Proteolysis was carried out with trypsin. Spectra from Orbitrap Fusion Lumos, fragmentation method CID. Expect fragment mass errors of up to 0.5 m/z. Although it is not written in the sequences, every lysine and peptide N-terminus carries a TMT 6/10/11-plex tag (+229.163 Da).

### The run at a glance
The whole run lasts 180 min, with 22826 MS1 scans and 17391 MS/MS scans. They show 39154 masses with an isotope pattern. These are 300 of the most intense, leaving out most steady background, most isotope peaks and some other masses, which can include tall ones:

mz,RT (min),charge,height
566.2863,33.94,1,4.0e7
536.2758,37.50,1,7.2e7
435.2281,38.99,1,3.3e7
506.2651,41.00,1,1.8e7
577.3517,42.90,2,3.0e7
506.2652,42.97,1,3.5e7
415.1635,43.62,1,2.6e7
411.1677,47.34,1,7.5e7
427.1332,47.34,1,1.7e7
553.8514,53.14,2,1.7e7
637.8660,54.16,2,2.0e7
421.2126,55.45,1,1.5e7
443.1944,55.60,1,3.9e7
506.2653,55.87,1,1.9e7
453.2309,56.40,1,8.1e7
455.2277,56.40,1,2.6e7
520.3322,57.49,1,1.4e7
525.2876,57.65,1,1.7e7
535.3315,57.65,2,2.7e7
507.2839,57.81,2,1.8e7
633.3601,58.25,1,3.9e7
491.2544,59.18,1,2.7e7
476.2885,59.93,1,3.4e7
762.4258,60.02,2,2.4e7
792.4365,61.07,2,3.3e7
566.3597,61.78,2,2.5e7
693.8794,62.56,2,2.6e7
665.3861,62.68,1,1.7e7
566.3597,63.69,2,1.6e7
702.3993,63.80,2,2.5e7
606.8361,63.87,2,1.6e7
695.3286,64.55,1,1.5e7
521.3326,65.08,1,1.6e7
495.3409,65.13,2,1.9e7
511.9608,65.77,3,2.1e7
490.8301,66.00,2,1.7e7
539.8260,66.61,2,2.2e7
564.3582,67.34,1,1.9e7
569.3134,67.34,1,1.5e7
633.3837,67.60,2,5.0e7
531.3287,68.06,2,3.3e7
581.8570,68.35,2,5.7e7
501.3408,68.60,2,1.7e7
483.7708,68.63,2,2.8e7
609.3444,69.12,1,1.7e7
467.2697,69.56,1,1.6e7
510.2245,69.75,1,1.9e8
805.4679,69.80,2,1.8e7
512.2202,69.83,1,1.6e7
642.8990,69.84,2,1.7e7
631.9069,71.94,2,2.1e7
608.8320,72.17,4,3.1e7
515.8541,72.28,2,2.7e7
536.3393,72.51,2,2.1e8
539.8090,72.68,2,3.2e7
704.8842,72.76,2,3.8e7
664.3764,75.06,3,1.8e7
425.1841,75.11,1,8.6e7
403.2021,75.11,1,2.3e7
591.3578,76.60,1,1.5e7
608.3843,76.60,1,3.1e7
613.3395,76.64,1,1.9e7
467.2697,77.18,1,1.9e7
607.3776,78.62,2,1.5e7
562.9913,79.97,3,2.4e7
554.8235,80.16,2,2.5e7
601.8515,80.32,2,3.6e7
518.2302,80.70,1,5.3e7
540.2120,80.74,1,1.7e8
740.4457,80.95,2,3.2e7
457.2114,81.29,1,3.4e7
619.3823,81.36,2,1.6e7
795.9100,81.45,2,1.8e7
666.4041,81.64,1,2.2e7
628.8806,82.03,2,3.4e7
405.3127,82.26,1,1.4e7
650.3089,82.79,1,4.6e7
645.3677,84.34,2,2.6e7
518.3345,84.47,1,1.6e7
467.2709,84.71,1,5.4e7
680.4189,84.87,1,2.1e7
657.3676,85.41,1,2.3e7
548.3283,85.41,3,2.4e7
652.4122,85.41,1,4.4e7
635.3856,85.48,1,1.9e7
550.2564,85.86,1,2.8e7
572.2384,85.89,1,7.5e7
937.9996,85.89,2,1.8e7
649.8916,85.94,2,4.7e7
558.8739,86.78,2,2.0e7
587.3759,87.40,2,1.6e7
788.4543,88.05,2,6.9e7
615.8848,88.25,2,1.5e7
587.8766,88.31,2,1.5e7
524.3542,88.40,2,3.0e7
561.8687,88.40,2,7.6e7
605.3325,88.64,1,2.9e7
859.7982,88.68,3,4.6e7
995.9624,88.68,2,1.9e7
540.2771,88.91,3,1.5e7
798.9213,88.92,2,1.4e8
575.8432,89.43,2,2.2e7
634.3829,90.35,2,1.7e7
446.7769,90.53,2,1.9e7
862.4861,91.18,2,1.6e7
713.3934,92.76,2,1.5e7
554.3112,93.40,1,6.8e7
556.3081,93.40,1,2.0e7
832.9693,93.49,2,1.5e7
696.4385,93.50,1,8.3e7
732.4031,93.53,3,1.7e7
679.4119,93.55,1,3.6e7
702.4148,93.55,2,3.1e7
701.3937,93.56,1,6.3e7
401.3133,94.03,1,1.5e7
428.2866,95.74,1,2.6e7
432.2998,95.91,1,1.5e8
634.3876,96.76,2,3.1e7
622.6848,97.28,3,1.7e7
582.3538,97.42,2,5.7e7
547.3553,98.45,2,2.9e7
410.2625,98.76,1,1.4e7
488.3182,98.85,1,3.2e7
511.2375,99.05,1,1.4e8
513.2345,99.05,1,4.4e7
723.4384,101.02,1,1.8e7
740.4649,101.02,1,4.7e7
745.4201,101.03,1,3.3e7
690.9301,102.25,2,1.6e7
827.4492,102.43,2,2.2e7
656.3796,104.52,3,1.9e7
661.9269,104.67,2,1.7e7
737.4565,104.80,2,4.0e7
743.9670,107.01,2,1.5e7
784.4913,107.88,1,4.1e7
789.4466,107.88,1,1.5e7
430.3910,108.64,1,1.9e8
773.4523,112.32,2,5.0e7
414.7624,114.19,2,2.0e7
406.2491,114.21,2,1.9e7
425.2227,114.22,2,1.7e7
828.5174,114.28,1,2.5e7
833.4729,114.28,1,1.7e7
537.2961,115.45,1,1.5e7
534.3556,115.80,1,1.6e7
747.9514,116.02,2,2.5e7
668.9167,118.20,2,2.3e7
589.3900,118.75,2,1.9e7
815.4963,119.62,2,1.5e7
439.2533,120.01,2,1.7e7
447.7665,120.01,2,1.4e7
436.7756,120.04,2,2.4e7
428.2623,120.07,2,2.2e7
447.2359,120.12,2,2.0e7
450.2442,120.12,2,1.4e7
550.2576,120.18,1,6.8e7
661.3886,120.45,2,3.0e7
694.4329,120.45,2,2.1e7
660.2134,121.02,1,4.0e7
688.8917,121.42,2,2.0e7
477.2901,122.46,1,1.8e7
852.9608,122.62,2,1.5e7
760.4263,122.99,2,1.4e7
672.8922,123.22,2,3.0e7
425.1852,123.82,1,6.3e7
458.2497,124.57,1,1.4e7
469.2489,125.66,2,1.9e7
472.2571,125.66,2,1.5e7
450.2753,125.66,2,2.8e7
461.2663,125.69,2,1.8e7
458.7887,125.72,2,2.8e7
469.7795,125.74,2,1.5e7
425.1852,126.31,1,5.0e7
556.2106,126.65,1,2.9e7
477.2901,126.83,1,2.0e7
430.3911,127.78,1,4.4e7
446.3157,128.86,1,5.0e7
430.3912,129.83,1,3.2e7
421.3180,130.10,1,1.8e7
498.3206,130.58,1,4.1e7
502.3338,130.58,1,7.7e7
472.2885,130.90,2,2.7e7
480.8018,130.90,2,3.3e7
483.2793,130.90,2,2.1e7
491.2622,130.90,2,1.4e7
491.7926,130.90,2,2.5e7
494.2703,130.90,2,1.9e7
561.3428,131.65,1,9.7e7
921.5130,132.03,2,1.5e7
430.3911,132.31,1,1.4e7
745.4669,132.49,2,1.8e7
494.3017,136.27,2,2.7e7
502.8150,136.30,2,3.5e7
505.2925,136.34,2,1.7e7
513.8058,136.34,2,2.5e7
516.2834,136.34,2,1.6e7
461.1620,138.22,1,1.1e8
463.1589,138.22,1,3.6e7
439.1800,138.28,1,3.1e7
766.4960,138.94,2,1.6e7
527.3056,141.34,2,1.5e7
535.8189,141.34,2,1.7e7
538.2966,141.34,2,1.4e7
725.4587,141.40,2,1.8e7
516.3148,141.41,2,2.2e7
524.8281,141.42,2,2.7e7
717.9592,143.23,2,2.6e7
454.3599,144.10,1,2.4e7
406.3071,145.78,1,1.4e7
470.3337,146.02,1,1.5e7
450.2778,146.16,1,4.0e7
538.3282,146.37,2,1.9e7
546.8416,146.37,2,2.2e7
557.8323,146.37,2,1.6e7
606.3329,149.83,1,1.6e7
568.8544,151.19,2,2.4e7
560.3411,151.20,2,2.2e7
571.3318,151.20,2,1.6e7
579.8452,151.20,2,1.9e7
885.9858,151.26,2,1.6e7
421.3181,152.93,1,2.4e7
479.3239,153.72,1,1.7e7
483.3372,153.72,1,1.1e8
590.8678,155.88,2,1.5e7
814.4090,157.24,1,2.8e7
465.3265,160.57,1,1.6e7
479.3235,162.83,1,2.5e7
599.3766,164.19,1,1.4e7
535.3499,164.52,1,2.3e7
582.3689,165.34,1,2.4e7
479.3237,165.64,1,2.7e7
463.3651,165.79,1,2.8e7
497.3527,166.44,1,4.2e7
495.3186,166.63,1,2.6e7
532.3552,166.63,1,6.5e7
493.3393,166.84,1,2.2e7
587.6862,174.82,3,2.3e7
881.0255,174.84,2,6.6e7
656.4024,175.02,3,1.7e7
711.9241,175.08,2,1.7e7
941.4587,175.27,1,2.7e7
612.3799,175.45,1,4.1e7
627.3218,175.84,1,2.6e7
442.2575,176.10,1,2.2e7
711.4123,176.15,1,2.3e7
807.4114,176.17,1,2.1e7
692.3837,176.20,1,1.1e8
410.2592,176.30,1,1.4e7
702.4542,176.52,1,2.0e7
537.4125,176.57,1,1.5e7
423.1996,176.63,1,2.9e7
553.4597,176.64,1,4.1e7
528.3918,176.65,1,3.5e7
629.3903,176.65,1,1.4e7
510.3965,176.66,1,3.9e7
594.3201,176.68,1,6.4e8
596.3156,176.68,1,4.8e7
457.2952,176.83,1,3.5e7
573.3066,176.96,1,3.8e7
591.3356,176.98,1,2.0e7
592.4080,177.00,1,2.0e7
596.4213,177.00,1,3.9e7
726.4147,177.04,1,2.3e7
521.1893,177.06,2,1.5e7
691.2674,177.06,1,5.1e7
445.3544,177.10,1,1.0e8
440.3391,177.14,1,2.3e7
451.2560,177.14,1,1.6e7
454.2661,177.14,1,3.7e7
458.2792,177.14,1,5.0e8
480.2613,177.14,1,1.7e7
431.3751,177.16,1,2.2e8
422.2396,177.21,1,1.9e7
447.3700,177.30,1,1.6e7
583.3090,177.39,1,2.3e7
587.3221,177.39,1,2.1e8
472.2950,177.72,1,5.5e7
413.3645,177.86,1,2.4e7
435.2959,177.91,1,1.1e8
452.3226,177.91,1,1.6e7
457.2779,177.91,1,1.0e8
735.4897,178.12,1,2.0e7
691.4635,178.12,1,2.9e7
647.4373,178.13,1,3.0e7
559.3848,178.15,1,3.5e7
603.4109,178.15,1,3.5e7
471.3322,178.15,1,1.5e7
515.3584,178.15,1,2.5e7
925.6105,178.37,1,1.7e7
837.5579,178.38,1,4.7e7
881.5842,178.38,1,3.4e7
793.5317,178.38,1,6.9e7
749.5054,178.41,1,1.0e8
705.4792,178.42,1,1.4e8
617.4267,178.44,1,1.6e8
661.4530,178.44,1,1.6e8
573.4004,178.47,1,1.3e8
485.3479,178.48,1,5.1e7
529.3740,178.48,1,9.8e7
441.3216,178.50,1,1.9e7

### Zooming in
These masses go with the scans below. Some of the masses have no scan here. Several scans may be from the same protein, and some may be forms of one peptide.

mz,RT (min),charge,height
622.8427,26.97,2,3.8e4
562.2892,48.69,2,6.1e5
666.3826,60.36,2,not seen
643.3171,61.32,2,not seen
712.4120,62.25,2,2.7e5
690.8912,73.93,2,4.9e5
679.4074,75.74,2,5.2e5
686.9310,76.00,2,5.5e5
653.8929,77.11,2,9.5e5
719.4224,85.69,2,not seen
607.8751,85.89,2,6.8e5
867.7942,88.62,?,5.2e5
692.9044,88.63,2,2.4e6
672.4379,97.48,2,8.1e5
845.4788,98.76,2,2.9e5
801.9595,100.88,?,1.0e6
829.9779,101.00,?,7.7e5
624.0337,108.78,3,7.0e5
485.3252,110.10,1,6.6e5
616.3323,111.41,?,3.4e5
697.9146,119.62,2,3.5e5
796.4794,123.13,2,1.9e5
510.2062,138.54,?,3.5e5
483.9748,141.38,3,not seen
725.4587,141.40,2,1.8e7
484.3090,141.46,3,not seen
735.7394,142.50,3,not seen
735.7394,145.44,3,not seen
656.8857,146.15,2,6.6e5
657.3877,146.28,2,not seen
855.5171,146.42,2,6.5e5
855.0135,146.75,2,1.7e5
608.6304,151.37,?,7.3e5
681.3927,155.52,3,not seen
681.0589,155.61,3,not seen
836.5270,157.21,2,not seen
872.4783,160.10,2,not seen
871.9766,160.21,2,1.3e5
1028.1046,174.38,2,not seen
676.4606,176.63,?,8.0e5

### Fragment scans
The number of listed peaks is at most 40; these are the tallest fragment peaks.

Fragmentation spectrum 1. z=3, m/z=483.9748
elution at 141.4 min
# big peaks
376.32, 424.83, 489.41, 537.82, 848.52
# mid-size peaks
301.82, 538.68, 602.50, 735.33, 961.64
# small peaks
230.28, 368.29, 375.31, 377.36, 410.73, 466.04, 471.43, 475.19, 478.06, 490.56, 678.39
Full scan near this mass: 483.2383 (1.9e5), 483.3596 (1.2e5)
Labelled peaks:
  376.32 y1
  489.41 y2
  602.50 y3
  301.82 y3++
  678.39 b4
  735.33 b5
  848.52 b6
  424.83 b6++
  961.64 b7
  537.82 b8++
  471.43 y2-H2O
  478.06 precursor-H2O+++
  377.36 y1 isotope
  490.56 y2 isotope
Proposed peptide: DLGYGLLLK
Certainty: confident

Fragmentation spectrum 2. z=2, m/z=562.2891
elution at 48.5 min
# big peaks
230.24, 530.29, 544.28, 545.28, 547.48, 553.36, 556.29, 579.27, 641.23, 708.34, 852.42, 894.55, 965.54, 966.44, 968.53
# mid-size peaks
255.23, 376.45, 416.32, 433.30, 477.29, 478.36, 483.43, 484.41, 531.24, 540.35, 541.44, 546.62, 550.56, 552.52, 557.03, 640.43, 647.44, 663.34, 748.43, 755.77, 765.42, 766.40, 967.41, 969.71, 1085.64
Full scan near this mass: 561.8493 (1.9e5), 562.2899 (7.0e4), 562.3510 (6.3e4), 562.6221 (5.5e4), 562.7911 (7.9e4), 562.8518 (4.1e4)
Labelled peaks:
  579.27 y5
  545.28 b2
  765.42 b4
  852.42 b5
  255.23 y2-NH3
  416.32 b1 or y4
  708.34 y6 or b3
  553.36 precursor-H2O++
Proposed peptide: WEYGSPR
Certainty: confident

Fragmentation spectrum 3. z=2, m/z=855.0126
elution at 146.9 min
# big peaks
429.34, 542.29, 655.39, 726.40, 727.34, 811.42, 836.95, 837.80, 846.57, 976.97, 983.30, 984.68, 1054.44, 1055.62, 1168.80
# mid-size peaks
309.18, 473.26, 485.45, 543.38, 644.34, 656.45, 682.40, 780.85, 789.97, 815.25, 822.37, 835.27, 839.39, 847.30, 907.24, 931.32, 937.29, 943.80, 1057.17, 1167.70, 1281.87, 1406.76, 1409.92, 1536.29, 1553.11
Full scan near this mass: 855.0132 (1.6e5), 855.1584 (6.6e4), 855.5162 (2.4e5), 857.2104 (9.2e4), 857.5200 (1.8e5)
Labelled peaks:
  983.30 y8
  1054.44 y9
  1167.70 y10
  429.34 b3
  542.29 b4
  655.39 b5
  726.40 b6
  543.38 b4 isotope
  727.34 b6 isotope
Proposed peptide: AGALIAPIQIVEER
Certainty: probable

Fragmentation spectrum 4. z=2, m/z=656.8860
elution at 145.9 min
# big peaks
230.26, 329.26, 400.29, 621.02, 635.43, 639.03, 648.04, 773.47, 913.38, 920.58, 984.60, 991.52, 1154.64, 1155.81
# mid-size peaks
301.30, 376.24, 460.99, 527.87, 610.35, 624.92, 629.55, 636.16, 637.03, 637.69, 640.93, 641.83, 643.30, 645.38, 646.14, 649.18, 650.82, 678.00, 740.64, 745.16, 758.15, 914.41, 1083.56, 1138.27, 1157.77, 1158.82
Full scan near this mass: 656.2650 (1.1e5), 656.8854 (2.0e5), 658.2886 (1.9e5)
Labelled peaks:
  913.38 y7
  984.60 y8
  329.26 b1
  400.29 b2
  610.35 b4
  773.47 b5
  920.58 b6
  991.52 b7
  376.24 y3-NH3
  301.30 a1
  648.04 precursor-H2O++
  914.41 y7 isotope
Proposed peptide: VAPLYFAFR
Certainty: confident

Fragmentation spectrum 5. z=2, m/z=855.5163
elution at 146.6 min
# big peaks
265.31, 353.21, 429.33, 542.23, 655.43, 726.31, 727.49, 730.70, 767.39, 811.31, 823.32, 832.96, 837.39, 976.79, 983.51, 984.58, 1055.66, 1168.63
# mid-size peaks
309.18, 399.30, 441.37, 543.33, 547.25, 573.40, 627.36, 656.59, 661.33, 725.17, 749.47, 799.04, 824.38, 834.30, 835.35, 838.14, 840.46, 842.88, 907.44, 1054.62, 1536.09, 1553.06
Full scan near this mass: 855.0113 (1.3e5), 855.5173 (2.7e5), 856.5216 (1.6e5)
Labelled peaks:
  983.51 y8
  1054.62 y9
  429.33 b3
  542.23 b4
  655.43 b5
  726.31 b6
  823.32 b7
  627.36 a5 or y5-H2O
  543.33 b4 isotope
  656.59 b5 isotope
  727.49 b6 isotope
  824.38 b7 isotope
Proposed peptide: AGALIAPIQIVEER via the M+1 peak
Certainty: possible

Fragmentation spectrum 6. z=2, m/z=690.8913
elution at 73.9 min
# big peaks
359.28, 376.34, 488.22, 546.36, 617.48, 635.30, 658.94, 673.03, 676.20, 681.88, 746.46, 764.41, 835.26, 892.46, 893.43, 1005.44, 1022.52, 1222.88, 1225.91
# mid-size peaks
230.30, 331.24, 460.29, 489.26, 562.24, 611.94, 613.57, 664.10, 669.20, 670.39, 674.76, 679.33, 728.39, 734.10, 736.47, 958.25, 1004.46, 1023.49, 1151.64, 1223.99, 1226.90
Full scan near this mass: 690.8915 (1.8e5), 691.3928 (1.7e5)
Labelled peaks:
  376.34 y1
  546.36 y3
  617.48 y4
  746.46 y5
  893.43 y6
  1022.52 y7
  359.28 b1
  488.22 b2
  635.30 b3
  764.41 b4
  835.26 b5
  892.46 b6
  1005.44 b7
  728.39 y5-H2O
  1004.46 y7-H2O
  331.24 a1
  460.29 a2
  681.88 precursor-H2O++
  1023.49 y7 isotope
Proposed peptide: EEFEAGIK
Certainty: confident

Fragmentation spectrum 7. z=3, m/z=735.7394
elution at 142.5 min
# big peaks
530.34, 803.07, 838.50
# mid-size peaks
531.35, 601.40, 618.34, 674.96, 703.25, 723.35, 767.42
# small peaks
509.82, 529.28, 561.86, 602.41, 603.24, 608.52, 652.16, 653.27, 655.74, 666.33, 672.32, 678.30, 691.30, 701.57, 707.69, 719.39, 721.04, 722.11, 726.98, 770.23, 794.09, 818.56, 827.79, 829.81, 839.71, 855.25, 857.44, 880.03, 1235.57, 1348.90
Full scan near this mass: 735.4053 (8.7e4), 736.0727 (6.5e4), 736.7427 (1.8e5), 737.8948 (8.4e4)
Labelled peaks:
  530.34 y3
  601.40 y4
  857.44 y7
  678.30 b4
  561.86 b8++
  1235.57 b9
  618.34 b9++
  674.96 b10++
  703.25 b11++
  767.42 b12++
  803.07 b13++
  838.50 b14++
  531.35 y3 isotope
  602.41 y4 isotope
Proposed peptide: YN(deam)GLPSMEILGQAAPGK
Certainty: probable

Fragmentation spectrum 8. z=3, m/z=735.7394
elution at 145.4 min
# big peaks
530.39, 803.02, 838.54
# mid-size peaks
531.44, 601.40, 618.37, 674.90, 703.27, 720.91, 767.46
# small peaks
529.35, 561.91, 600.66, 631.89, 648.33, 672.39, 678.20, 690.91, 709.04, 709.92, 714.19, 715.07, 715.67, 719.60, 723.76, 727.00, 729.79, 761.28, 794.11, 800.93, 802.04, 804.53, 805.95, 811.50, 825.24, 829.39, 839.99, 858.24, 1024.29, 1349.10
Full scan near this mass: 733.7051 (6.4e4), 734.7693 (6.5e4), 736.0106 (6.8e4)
Same precursor as scan 7, but 3 min later. Shared peaks include scan 7's b8++, b9++, b10++, b12++, b13++, b14++, y3 and y4.
Labelled peaks:
  530.39 y3
  601.40 y4
  561.91 b8++
  618.37 b9++
  674.90 b10++
  767.46 b12++
  803.02 b13++
  838.54 b14++
  531.44 y3 isotope
Proposed peptide: YN(deam)GLPSMEILGQAAPGK
Certainty: probable

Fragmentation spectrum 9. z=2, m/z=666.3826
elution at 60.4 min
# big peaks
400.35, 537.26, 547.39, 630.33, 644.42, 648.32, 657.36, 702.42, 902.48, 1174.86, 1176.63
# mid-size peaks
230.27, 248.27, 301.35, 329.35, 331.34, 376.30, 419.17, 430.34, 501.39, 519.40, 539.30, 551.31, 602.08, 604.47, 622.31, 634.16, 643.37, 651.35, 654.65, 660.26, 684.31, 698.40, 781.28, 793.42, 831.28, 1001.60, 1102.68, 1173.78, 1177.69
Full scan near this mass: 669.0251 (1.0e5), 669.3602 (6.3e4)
Labelled peaks:
  376.30 y1
  539.30 y2
  702.42 y3
  902.48 y5
  1001.60 y6
  331.34 b1
  430.34 b2
  501.39 b3
  630.33 b4
  793.42 b5
  684.31 y3-H2O
  657.36 precursor-H2O++
Proposed peptide: TVAEYYK
Certainty: confident

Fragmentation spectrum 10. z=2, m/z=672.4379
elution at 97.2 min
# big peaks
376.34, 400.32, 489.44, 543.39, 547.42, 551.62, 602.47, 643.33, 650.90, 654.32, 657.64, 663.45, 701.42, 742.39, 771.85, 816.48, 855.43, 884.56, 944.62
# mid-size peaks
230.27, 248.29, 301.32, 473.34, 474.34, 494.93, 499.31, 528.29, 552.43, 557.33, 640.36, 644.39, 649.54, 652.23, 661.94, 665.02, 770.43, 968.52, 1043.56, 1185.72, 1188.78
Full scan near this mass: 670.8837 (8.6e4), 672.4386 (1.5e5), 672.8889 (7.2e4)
Labelled peaks:
  376.34 y1
  489.44 y2
  602.47 y3
  701.42 y4
  816.48 y5
  944.62 y6
  1043.56 y7
  301.32 b1
  400.32 b2
  528.29 b3
  643.33 b4
  742.39 b5
  855.43 b6
  968.52 b7
  663.45 precursor-H2O++
  644.39 b4 isotope
Proposed peptide: AVQN(deam)VILK
Certainty: confident

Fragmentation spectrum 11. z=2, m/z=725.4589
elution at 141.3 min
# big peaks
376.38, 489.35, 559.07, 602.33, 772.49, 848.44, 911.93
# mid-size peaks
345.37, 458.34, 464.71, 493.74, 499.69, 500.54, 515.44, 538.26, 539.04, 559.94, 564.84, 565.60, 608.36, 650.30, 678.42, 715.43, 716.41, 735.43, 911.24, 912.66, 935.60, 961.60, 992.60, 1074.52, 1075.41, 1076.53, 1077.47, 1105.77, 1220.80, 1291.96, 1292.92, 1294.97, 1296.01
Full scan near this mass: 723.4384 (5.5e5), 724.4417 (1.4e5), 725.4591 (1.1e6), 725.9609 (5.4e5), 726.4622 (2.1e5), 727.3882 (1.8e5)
The same neutral mass as scan 1, at another charge and at about the same time. Shared peaks include scan 1's b4, b5, b6, b7, y1, y2 and y3.
Labelled peaks:
  376.38 y1
  489.35 y2
  602.33 y3
  715.43 y4
  772.49 y5
  935.60 y6
  992.60 y7
  1105.77 y8
  345.37 b1
  458.34 b2
  515.44 b3
  678.42 b4
  735.43 b5
  848.44 b6
  961.60 b7
  1074.52 b8
  716.41 precursor-H2O++
Proposed peptide: DLGYGLLLK
Certainty: confident

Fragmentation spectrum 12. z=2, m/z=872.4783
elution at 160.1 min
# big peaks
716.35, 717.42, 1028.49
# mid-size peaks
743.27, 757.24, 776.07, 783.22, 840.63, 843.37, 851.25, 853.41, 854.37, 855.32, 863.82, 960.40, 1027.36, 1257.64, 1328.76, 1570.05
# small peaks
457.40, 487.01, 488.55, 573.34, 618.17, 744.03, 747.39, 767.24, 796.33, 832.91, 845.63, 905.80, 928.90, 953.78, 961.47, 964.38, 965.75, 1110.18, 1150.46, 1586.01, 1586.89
Labelled peaks:
  783.22 y7
  1027.36 y9
  487.01 b2
  716.35 b4
  960.40 b6
  796.33 b5-NH3
  863.82 precursor-NH3++
  717.42 b4 isotope
  961.47 b6 isotope
Proposed peptide: WANDPFPIVALDR via the M+1 peak
Certainty: unlikely

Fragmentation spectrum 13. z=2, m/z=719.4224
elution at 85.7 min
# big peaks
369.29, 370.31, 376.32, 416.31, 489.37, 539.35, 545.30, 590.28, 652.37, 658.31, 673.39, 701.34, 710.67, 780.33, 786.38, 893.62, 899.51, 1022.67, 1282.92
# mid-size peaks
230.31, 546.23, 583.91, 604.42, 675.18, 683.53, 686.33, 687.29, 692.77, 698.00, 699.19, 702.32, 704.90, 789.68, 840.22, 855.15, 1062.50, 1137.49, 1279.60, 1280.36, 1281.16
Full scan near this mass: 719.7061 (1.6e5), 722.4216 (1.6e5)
Labelled peaks:
  376.32 y1
  539.35 y2
  652.37 y3
  780.33 y4
  893.62 y5
  1022.67 y6
  1137.49 y7
  416.31 b2
  545.30 b3
  658.31 b4
  786.38 b5
  899.51 b6
  1062.50 b7
  710.67 precursor-H2O++
  546.23 b3 isotope
Proposed peptide: ADEIQIYK
Certainty: confident

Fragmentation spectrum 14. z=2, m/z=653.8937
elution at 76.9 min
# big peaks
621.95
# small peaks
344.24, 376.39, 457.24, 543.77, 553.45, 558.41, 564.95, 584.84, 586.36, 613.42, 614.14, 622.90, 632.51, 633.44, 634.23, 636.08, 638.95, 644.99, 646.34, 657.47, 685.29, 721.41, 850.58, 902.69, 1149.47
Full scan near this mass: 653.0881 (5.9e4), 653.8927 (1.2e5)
Labelled peaks:
  621.95 y3
  586.36 b3
  644.99 precursor-H2O++
  622.90 y3 isotope
Proposed peptide: NLEVM(ox)VK
Certainty: confident

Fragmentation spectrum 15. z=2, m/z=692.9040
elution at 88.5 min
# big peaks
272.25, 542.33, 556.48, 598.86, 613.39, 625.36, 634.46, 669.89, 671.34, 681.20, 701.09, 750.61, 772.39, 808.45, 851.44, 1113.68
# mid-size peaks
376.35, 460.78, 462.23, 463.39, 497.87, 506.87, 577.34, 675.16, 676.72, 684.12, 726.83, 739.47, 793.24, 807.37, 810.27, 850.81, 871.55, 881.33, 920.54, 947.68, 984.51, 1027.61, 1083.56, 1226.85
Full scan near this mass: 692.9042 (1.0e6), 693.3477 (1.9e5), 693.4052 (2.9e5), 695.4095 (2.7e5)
Labelled peaks:
  272.25 y2
  613.39 y5
  1027.61 y9
  772.39 b5
  871.55 b6
  984.51 b7
  1113.68 b8
  625.36 b4-H2O
  684.12 precursor-H2O++
Proposed peptide: QTLAEVIEPR
Certainty: confident

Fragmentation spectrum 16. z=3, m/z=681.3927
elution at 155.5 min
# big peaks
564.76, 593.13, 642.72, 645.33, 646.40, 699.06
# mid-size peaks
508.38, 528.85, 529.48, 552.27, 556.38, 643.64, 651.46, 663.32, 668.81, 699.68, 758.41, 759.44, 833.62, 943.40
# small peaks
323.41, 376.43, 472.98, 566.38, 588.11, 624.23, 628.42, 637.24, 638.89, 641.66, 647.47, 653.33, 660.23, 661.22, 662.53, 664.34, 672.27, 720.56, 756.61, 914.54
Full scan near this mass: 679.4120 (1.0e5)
Labelled peaks:
  376.43 y1
  645.33 y4
  758.41 y5
  914.54 y7
  943.40 b7
  528.85 b8++
  564.76 b9++
  593.13 b10++
  642.72 b11++
  699.06 b12++
  646.40 y4 isotope
  759.44 y5 isotope
Proposed peptide: EAGIDEVIAGVLPDGK via the M+1 peak
Certainty: probable

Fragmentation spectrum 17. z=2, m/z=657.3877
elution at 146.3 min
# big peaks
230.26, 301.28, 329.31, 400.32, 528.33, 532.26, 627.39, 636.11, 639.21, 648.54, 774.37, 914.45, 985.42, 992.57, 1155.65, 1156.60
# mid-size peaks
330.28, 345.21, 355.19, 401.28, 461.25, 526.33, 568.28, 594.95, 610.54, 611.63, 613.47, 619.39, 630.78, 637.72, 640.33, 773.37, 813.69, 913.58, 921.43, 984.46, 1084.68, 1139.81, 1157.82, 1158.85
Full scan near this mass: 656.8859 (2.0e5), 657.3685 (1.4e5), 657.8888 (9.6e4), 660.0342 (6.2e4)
Labelled peaks:
  913.58 y7
  984.46 y8
  329.31 b1
  400.32 b2
  610.54 b4
  773.37 b5
  301.28 a1
  401.28 b2 isotope
Proposed peptide: VAPLYFAFR via the M+1 peak
Certainty: confident

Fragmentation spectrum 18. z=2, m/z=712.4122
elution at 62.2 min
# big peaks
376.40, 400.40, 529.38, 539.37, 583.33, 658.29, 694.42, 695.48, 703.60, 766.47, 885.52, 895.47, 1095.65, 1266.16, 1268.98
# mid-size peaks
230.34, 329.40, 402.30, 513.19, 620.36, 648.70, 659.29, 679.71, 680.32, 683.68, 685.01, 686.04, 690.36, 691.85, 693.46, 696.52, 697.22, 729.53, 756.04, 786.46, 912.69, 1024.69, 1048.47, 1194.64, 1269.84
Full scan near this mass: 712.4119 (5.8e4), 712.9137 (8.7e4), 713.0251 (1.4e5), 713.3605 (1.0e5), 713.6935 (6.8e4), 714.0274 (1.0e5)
Labelled peaks:
  376.40 y1
  539.37 y2
  695.48 y4
  766.47 y5
  895.47 y6
  1024.69 y7
  513.19 y7++
  1095.65 y8
  329.40 b1
  400.40 b2
  529.38 b3
  658.29 b4
  729.53 b5
  786.46 b6
  885.52 b7
  1048.47 b8
  620.36 y3-H2O
  703.60 precursor-H2O++
  659.29 b4 isotope
  696.52 y4 isotope
Proposed peptide: VAEEAGVYK
Certainty: confident

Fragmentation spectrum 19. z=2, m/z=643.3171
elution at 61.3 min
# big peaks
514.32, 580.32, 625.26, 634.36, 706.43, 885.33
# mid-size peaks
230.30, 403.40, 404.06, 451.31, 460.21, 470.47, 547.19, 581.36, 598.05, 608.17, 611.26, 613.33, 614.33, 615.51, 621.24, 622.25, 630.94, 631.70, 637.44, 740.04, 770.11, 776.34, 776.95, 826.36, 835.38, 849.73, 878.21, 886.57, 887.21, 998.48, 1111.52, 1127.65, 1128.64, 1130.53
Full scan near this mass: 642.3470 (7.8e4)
Labelled peaks:
  451.31 y3
  580.32 y4
  826.36 y6
  460.21 b2
  706.43 b4
  835.38 b5
  998.48 b6
  1111.52 b7
  634.36 precursor-H2O++
  581.36 y4 isotope
Proposed peptide: TEMDEYIR
Certainty: probable

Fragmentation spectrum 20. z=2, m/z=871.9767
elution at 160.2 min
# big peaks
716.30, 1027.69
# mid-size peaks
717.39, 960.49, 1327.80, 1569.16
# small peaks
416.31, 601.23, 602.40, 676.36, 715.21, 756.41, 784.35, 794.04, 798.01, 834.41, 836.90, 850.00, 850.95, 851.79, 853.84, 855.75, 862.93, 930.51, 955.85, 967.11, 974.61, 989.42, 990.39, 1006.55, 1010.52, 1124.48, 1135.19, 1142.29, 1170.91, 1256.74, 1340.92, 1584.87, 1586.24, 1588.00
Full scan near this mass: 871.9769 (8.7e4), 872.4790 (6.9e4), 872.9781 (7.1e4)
Labelled peaks:
  930.51 y8
  1027.69 y9
  1256.74 y11
  1327.80 y12
  416.31 b1
  601.23 b3
  716.30 b4
  960.49 b6
  1340.92 b10
  1010.52 y9-NH3
  862.93 precursor-H2O++
  717.39 b4 isotope
Proposed peptide: WANDPFPIVALDR
Certainty: confident

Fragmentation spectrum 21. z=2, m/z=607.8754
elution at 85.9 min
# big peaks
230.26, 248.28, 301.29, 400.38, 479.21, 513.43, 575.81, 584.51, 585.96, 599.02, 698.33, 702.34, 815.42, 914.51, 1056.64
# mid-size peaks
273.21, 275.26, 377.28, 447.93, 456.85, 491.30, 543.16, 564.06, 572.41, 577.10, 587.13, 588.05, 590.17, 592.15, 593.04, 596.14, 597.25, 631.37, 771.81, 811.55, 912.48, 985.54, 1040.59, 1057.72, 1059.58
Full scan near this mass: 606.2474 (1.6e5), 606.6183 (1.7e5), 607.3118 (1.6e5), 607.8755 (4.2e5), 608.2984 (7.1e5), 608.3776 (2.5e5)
Labelled peaks:
  631.37 y6
  702.34 y7
  815.42 y8
  914.51 y9
  301.29 b1
  400.38 b2
  513.43 b3
  584.51 b4
  698.33 b5
  811.55 b6
  912.48 b7
  1040.59 b9
  273.21 a1
  599.02 precursor-H2O++
Proposed peptide: AVLANLTAGR
Certainty: confident

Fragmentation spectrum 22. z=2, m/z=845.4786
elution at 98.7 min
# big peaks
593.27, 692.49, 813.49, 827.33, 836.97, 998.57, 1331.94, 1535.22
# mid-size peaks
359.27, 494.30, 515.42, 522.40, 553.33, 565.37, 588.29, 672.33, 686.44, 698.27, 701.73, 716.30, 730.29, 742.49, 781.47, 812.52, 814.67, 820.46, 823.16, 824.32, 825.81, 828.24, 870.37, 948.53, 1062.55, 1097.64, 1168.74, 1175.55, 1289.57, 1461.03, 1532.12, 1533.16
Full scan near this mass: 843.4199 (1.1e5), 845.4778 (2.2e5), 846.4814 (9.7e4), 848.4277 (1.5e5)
Labelled peaks:
  515.42 y4
  742.49 y6
  998.57 y8
  1097.64 y9
  1168.74 y10
  1331.94 y11
  359.27 b1
  522.40 b2
  593.27 b3
  692.49 b4
  820.46 b5
  948.53 b6
  1062.55 b7
  1175.55 b8
  1289.57 b9
  494.30 a2
  565.37 a3
  836.97 precursor-H2O++
Proposed peptide: EYAVQQNINILR
Certainty: confident

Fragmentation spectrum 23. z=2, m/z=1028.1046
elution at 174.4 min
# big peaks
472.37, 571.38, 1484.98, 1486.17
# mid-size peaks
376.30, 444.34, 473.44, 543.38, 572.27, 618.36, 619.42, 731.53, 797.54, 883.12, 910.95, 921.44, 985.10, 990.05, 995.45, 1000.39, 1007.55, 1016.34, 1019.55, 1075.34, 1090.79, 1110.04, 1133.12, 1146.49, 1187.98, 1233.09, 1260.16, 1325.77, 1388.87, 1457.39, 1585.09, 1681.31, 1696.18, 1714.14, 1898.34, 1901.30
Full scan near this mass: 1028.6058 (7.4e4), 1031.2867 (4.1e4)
Labelled peaks:
  376.30 y1
  618.36 y3
  731.53 y4
  1484.98 y11
  472.37 b2
  571.38 b3
  797.54 b5
  444.34 a2
  543.38 a3
  473.44 b2 isotope
Proposed peptide: IEVPEIGEEVIEIK
Certainty: confident

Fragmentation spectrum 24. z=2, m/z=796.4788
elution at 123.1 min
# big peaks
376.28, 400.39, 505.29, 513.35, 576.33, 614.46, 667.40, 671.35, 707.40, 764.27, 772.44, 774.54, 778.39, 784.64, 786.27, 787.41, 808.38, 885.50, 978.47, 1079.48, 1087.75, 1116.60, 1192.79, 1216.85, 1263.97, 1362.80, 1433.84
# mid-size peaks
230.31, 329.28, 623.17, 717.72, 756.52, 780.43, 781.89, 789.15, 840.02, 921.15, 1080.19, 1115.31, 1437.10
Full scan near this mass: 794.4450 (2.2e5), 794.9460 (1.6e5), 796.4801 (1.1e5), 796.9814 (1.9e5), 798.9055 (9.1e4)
Labelled peaks:
  376.28 y1
  505.29 y2
  576.33 y3
  707.40 y4
  808.38 y5
  978.47 y7
  1079.48 y8
  1192.79 y9
  1263.97 y10
  329.28 b1
  400.39 b2
  513.35 b3
  614.46 b4
  671.35 b5
  784.64 b6
  885.50 b7
  1087.75 b9
  1216.85 b10
  756.52 a6
  787.41 precursor-H2O++
Proposed peptide: VALTGLTMAEK
Certainty: confident

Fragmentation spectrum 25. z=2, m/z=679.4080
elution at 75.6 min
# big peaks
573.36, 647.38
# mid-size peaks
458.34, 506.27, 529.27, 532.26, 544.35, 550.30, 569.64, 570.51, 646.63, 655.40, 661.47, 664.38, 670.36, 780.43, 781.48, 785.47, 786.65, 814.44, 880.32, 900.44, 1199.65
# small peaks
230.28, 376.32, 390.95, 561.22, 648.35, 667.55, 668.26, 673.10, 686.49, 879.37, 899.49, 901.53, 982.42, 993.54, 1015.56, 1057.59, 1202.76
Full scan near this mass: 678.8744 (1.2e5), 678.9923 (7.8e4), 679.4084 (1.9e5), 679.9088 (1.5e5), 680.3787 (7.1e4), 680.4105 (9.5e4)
Labelled peaks:
  376.32 y1
  544.35 y3
  785.47 y5
  900.44 y6
  1015.56 y7
  458.34 b2
  573.36 b3
  686.49 b4
  814.44 b5
  982.42 b7
  655.40 y4-NH3
  668.26 b4-H2O
  670.36 precursor-H2O++
  786.65 y5 isotope
  901.53 y6 isotope
Proposed peptide: LDDIQPAK
Certainty: confident

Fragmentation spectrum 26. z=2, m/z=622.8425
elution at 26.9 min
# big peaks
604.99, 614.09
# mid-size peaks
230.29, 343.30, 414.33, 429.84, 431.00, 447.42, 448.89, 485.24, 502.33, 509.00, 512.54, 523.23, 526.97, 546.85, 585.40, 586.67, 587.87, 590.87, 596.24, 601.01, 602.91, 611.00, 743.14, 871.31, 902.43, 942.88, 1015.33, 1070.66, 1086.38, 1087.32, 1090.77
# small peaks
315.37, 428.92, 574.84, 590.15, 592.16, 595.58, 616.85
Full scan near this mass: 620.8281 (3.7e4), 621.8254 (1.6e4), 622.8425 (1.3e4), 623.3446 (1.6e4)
Labelled peaks:
  502.33 y4
  902.43 y8
  343.30 b1
  414.33 b2
  1070.66 b8
  596.24 b4-H2O
  315.37 a1
  614.09 precursor-H2O++
Proposed peptide: LAAEEQAQR
Certainty: confident

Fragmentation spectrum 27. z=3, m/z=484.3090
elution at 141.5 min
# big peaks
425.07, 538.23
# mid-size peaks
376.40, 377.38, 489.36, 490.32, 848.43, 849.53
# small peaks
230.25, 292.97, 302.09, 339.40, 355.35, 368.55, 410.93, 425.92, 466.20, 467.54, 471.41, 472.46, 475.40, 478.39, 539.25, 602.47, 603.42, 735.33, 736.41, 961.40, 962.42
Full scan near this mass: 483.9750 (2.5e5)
Labelled peaks:
  376.40 y1
  489.36 y2
  602.47 y3
  735.33 b5
  848.43 b6
  425.07 b6++
  538.23 b8++
  377.38 y1 isotope
Proposed peptide: DLGYGLLLK via the M+1 peak
Certainty: confident

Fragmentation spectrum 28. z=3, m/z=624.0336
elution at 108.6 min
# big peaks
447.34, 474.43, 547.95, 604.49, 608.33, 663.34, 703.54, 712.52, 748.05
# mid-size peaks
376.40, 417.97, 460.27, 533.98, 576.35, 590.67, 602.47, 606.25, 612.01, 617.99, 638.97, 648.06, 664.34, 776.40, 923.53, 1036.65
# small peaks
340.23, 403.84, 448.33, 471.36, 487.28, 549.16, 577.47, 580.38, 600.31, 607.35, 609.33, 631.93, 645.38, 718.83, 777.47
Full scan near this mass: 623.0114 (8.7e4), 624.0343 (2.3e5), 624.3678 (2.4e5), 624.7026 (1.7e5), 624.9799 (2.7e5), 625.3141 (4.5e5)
Labelled peaks:
  376.40 y1
  447.34 y2
  576.35 y3
  663.34 y4
  776.40 y5
  923.53 y6
  1036.65 y7
  631.93 y9++
  471.36 b3
  608.33 b4
  417.97 b6++
  474.43 b7++
  547.95 b8++
  604.49 b9++
  648.06 b10++
  712.52 b11++
  748.05 b12++
  645.38 y4-H2O
  638.97 b10-H2O++
  703.54 b11-H2O++
  580.38 a4
  617.99 precursor-H2O+++
  448.33 y2 isotope
  577.47 y3 isotope
  609.33 b4 isotope
  664.34 y4 isotope
  777.47 y5 isotope
Proposed peptide: AVAHPELFLSEAK
Certainty: confident

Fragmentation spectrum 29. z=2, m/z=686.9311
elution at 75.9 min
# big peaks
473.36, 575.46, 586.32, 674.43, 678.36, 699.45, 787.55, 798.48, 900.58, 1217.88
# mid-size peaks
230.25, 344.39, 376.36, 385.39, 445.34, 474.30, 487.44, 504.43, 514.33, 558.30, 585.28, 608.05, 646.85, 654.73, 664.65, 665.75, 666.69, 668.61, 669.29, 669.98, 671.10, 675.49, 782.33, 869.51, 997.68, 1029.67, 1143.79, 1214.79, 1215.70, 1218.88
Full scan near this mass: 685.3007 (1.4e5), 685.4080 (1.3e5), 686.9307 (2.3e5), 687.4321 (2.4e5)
Labelled peaks:
  376.36 y1
  504.43 y2
  575.46 y3
  674.43 y4
  787.55 y5
  900.58 y6
  1029.67 y7
  344.39 b1
  473.36 b2
  586.32 b3
  699.45 b4
  798.48 b5
  869.51 b6
  997.68 b7
  445.34 a2
  558.30 a3 or y3-NH3
  678.36 precursor-H2O++
  474.30 b2 isotope
  675.49 y4 isotope
Proposed peptide: NELIVAQK
Certainty: confident

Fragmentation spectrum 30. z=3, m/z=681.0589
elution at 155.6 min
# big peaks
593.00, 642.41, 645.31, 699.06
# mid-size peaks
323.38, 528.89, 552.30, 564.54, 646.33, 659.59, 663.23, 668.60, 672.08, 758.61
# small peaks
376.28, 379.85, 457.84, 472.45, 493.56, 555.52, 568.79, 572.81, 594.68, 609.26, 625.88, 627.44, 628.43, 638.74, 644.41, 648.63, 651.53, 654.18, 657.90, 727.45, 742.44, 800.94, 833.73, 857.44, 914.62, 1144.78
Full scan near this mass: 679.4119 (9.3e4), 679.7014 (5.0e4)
Labelled peaks:
  376.28 y1
  645.31 y4
  323.38 y4++
  758.61 y5
  379.85 y5++
  857.44 y6
  914.62 y7
  457.84 y7++
  493.56 y8++
  528.89 b8++
  564.54 b9++
  593.00 b10++
  642.41 b11++
  699.06 b12++
  627.44 y4-H2O
  628.43 y4-NH3
  646.33 y4 isotope
Proposed peptide: EAGIDEVIAGVLPDGK
Certainty: probable

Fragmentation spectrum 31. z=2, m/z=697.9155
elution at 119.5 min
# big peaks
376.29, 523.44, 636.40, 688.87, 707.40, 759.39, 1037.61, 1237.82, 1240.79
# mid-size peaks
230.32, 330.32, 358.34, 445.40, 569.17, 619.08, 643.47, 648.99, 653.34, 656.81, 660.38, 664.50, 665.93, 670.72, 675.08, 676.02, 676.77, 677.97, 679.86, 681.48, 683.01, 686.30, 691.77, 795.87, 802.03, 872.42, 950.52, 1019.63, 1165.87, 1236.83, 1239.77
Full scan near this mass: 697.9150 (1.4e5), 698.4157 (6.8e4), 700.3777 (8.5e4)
Labelled peaks:
  376.29 y1
  523.44 y2
  636.40 y3
  707.40 y4
  950.52 y6
  1037.61 y7
  445.40 b2
  759.39 b5
  872.42 b6
  1019.63 b7
  330.32 a1
  660.38 a4
  358.34 b1 or y1-H2O
  688.87 precursor-H2O++
Proposed peptide: QSGWALFK
Certainty: confident

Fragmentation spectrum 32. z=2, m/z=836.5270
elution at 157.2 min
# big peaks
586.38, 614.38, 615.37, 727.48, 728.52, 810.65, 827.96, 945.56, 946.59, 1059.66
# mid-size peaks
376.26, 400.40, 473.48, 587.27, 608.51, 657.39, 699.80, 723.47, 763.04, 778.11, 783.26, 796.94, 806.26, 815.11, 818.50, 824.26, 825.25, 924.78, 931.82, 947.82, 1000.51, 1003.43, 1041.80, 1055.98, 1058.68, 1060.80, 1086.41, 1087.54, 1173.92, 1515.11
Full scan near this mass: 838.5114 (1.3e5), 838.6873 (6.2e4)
Labelled peaks:
  376.26 y1
  586.38 y3
  945.56 y6
  473.48 y6++
  1058.68 y7
  400.40 b2
  614.38 b4
  727.48 b5
  827.96 precursor-H2O++
  587.27 y3 isotope
Proposed peptide: GIVDIPVYPLK
Certainty: confident

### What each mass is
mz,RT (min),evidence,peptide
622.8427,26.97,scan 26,LAAEEQAQR
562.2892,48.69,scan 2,WEYGSPR
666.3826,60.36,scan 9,TVAEYYK
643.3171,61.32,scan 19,TEMDEYIR
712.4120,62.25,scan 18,VAEEAGVYK
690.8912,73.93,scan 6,EEFEAGIK
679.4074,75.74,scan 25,LDDIQPAK
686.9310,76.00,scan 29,NELIVAQK
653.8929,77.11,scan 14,NLEVM(ox)VK
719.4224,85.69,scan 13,ADEIQIYK
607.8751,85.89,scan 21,AVLANLTAGR
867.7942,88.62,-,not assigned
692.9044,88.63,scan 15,QTLAEVIEPR
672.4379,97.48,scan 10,AVQN(deam)VILK
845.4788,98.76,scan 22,EYAVQQNINILR
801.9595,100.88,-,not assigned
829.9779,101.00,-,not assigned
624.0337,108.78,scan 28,AVAHPELFLSEAK
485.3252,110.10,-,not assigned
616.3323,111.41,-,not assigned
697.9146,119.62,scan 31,QSGWALFK
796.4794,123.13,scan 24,VALTGLTMAEK
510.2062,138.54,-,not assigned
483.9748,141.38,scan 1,DLGYGLLLK
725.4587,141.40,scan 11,DLGYGLLLK
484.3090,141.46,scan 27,DLGYGLLLK via the M+1 peak
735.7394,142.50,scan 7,YN(deam)GLPSMEILGQAAPGK
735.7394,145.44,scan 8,YN(deam)GLPSMEILGQAAPGK
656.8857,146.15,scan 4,VAPLYFAFR
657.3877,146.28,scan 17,VAPLYFAFR via the M+1 peak
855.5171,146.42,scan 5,AGALIAPIQIVEER via the M+1 peak (uncertain)
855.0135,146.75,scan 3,AGALIAPIQIVEER
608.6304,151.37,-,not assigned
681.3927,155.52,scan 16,EAGIDEVIAGVLPDGK via the M+1 peak
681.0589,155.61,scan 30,EAGIDEVIAGVLPDGK
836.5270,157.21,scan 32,GIVDIPVYPLK
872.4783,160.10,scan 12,WANDPFPIVALDR via the M+1 peak (only a guess)
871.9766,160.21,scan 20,WANDPFPIVALDR
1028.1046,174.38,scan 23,IEVPEIGEEVIEIK
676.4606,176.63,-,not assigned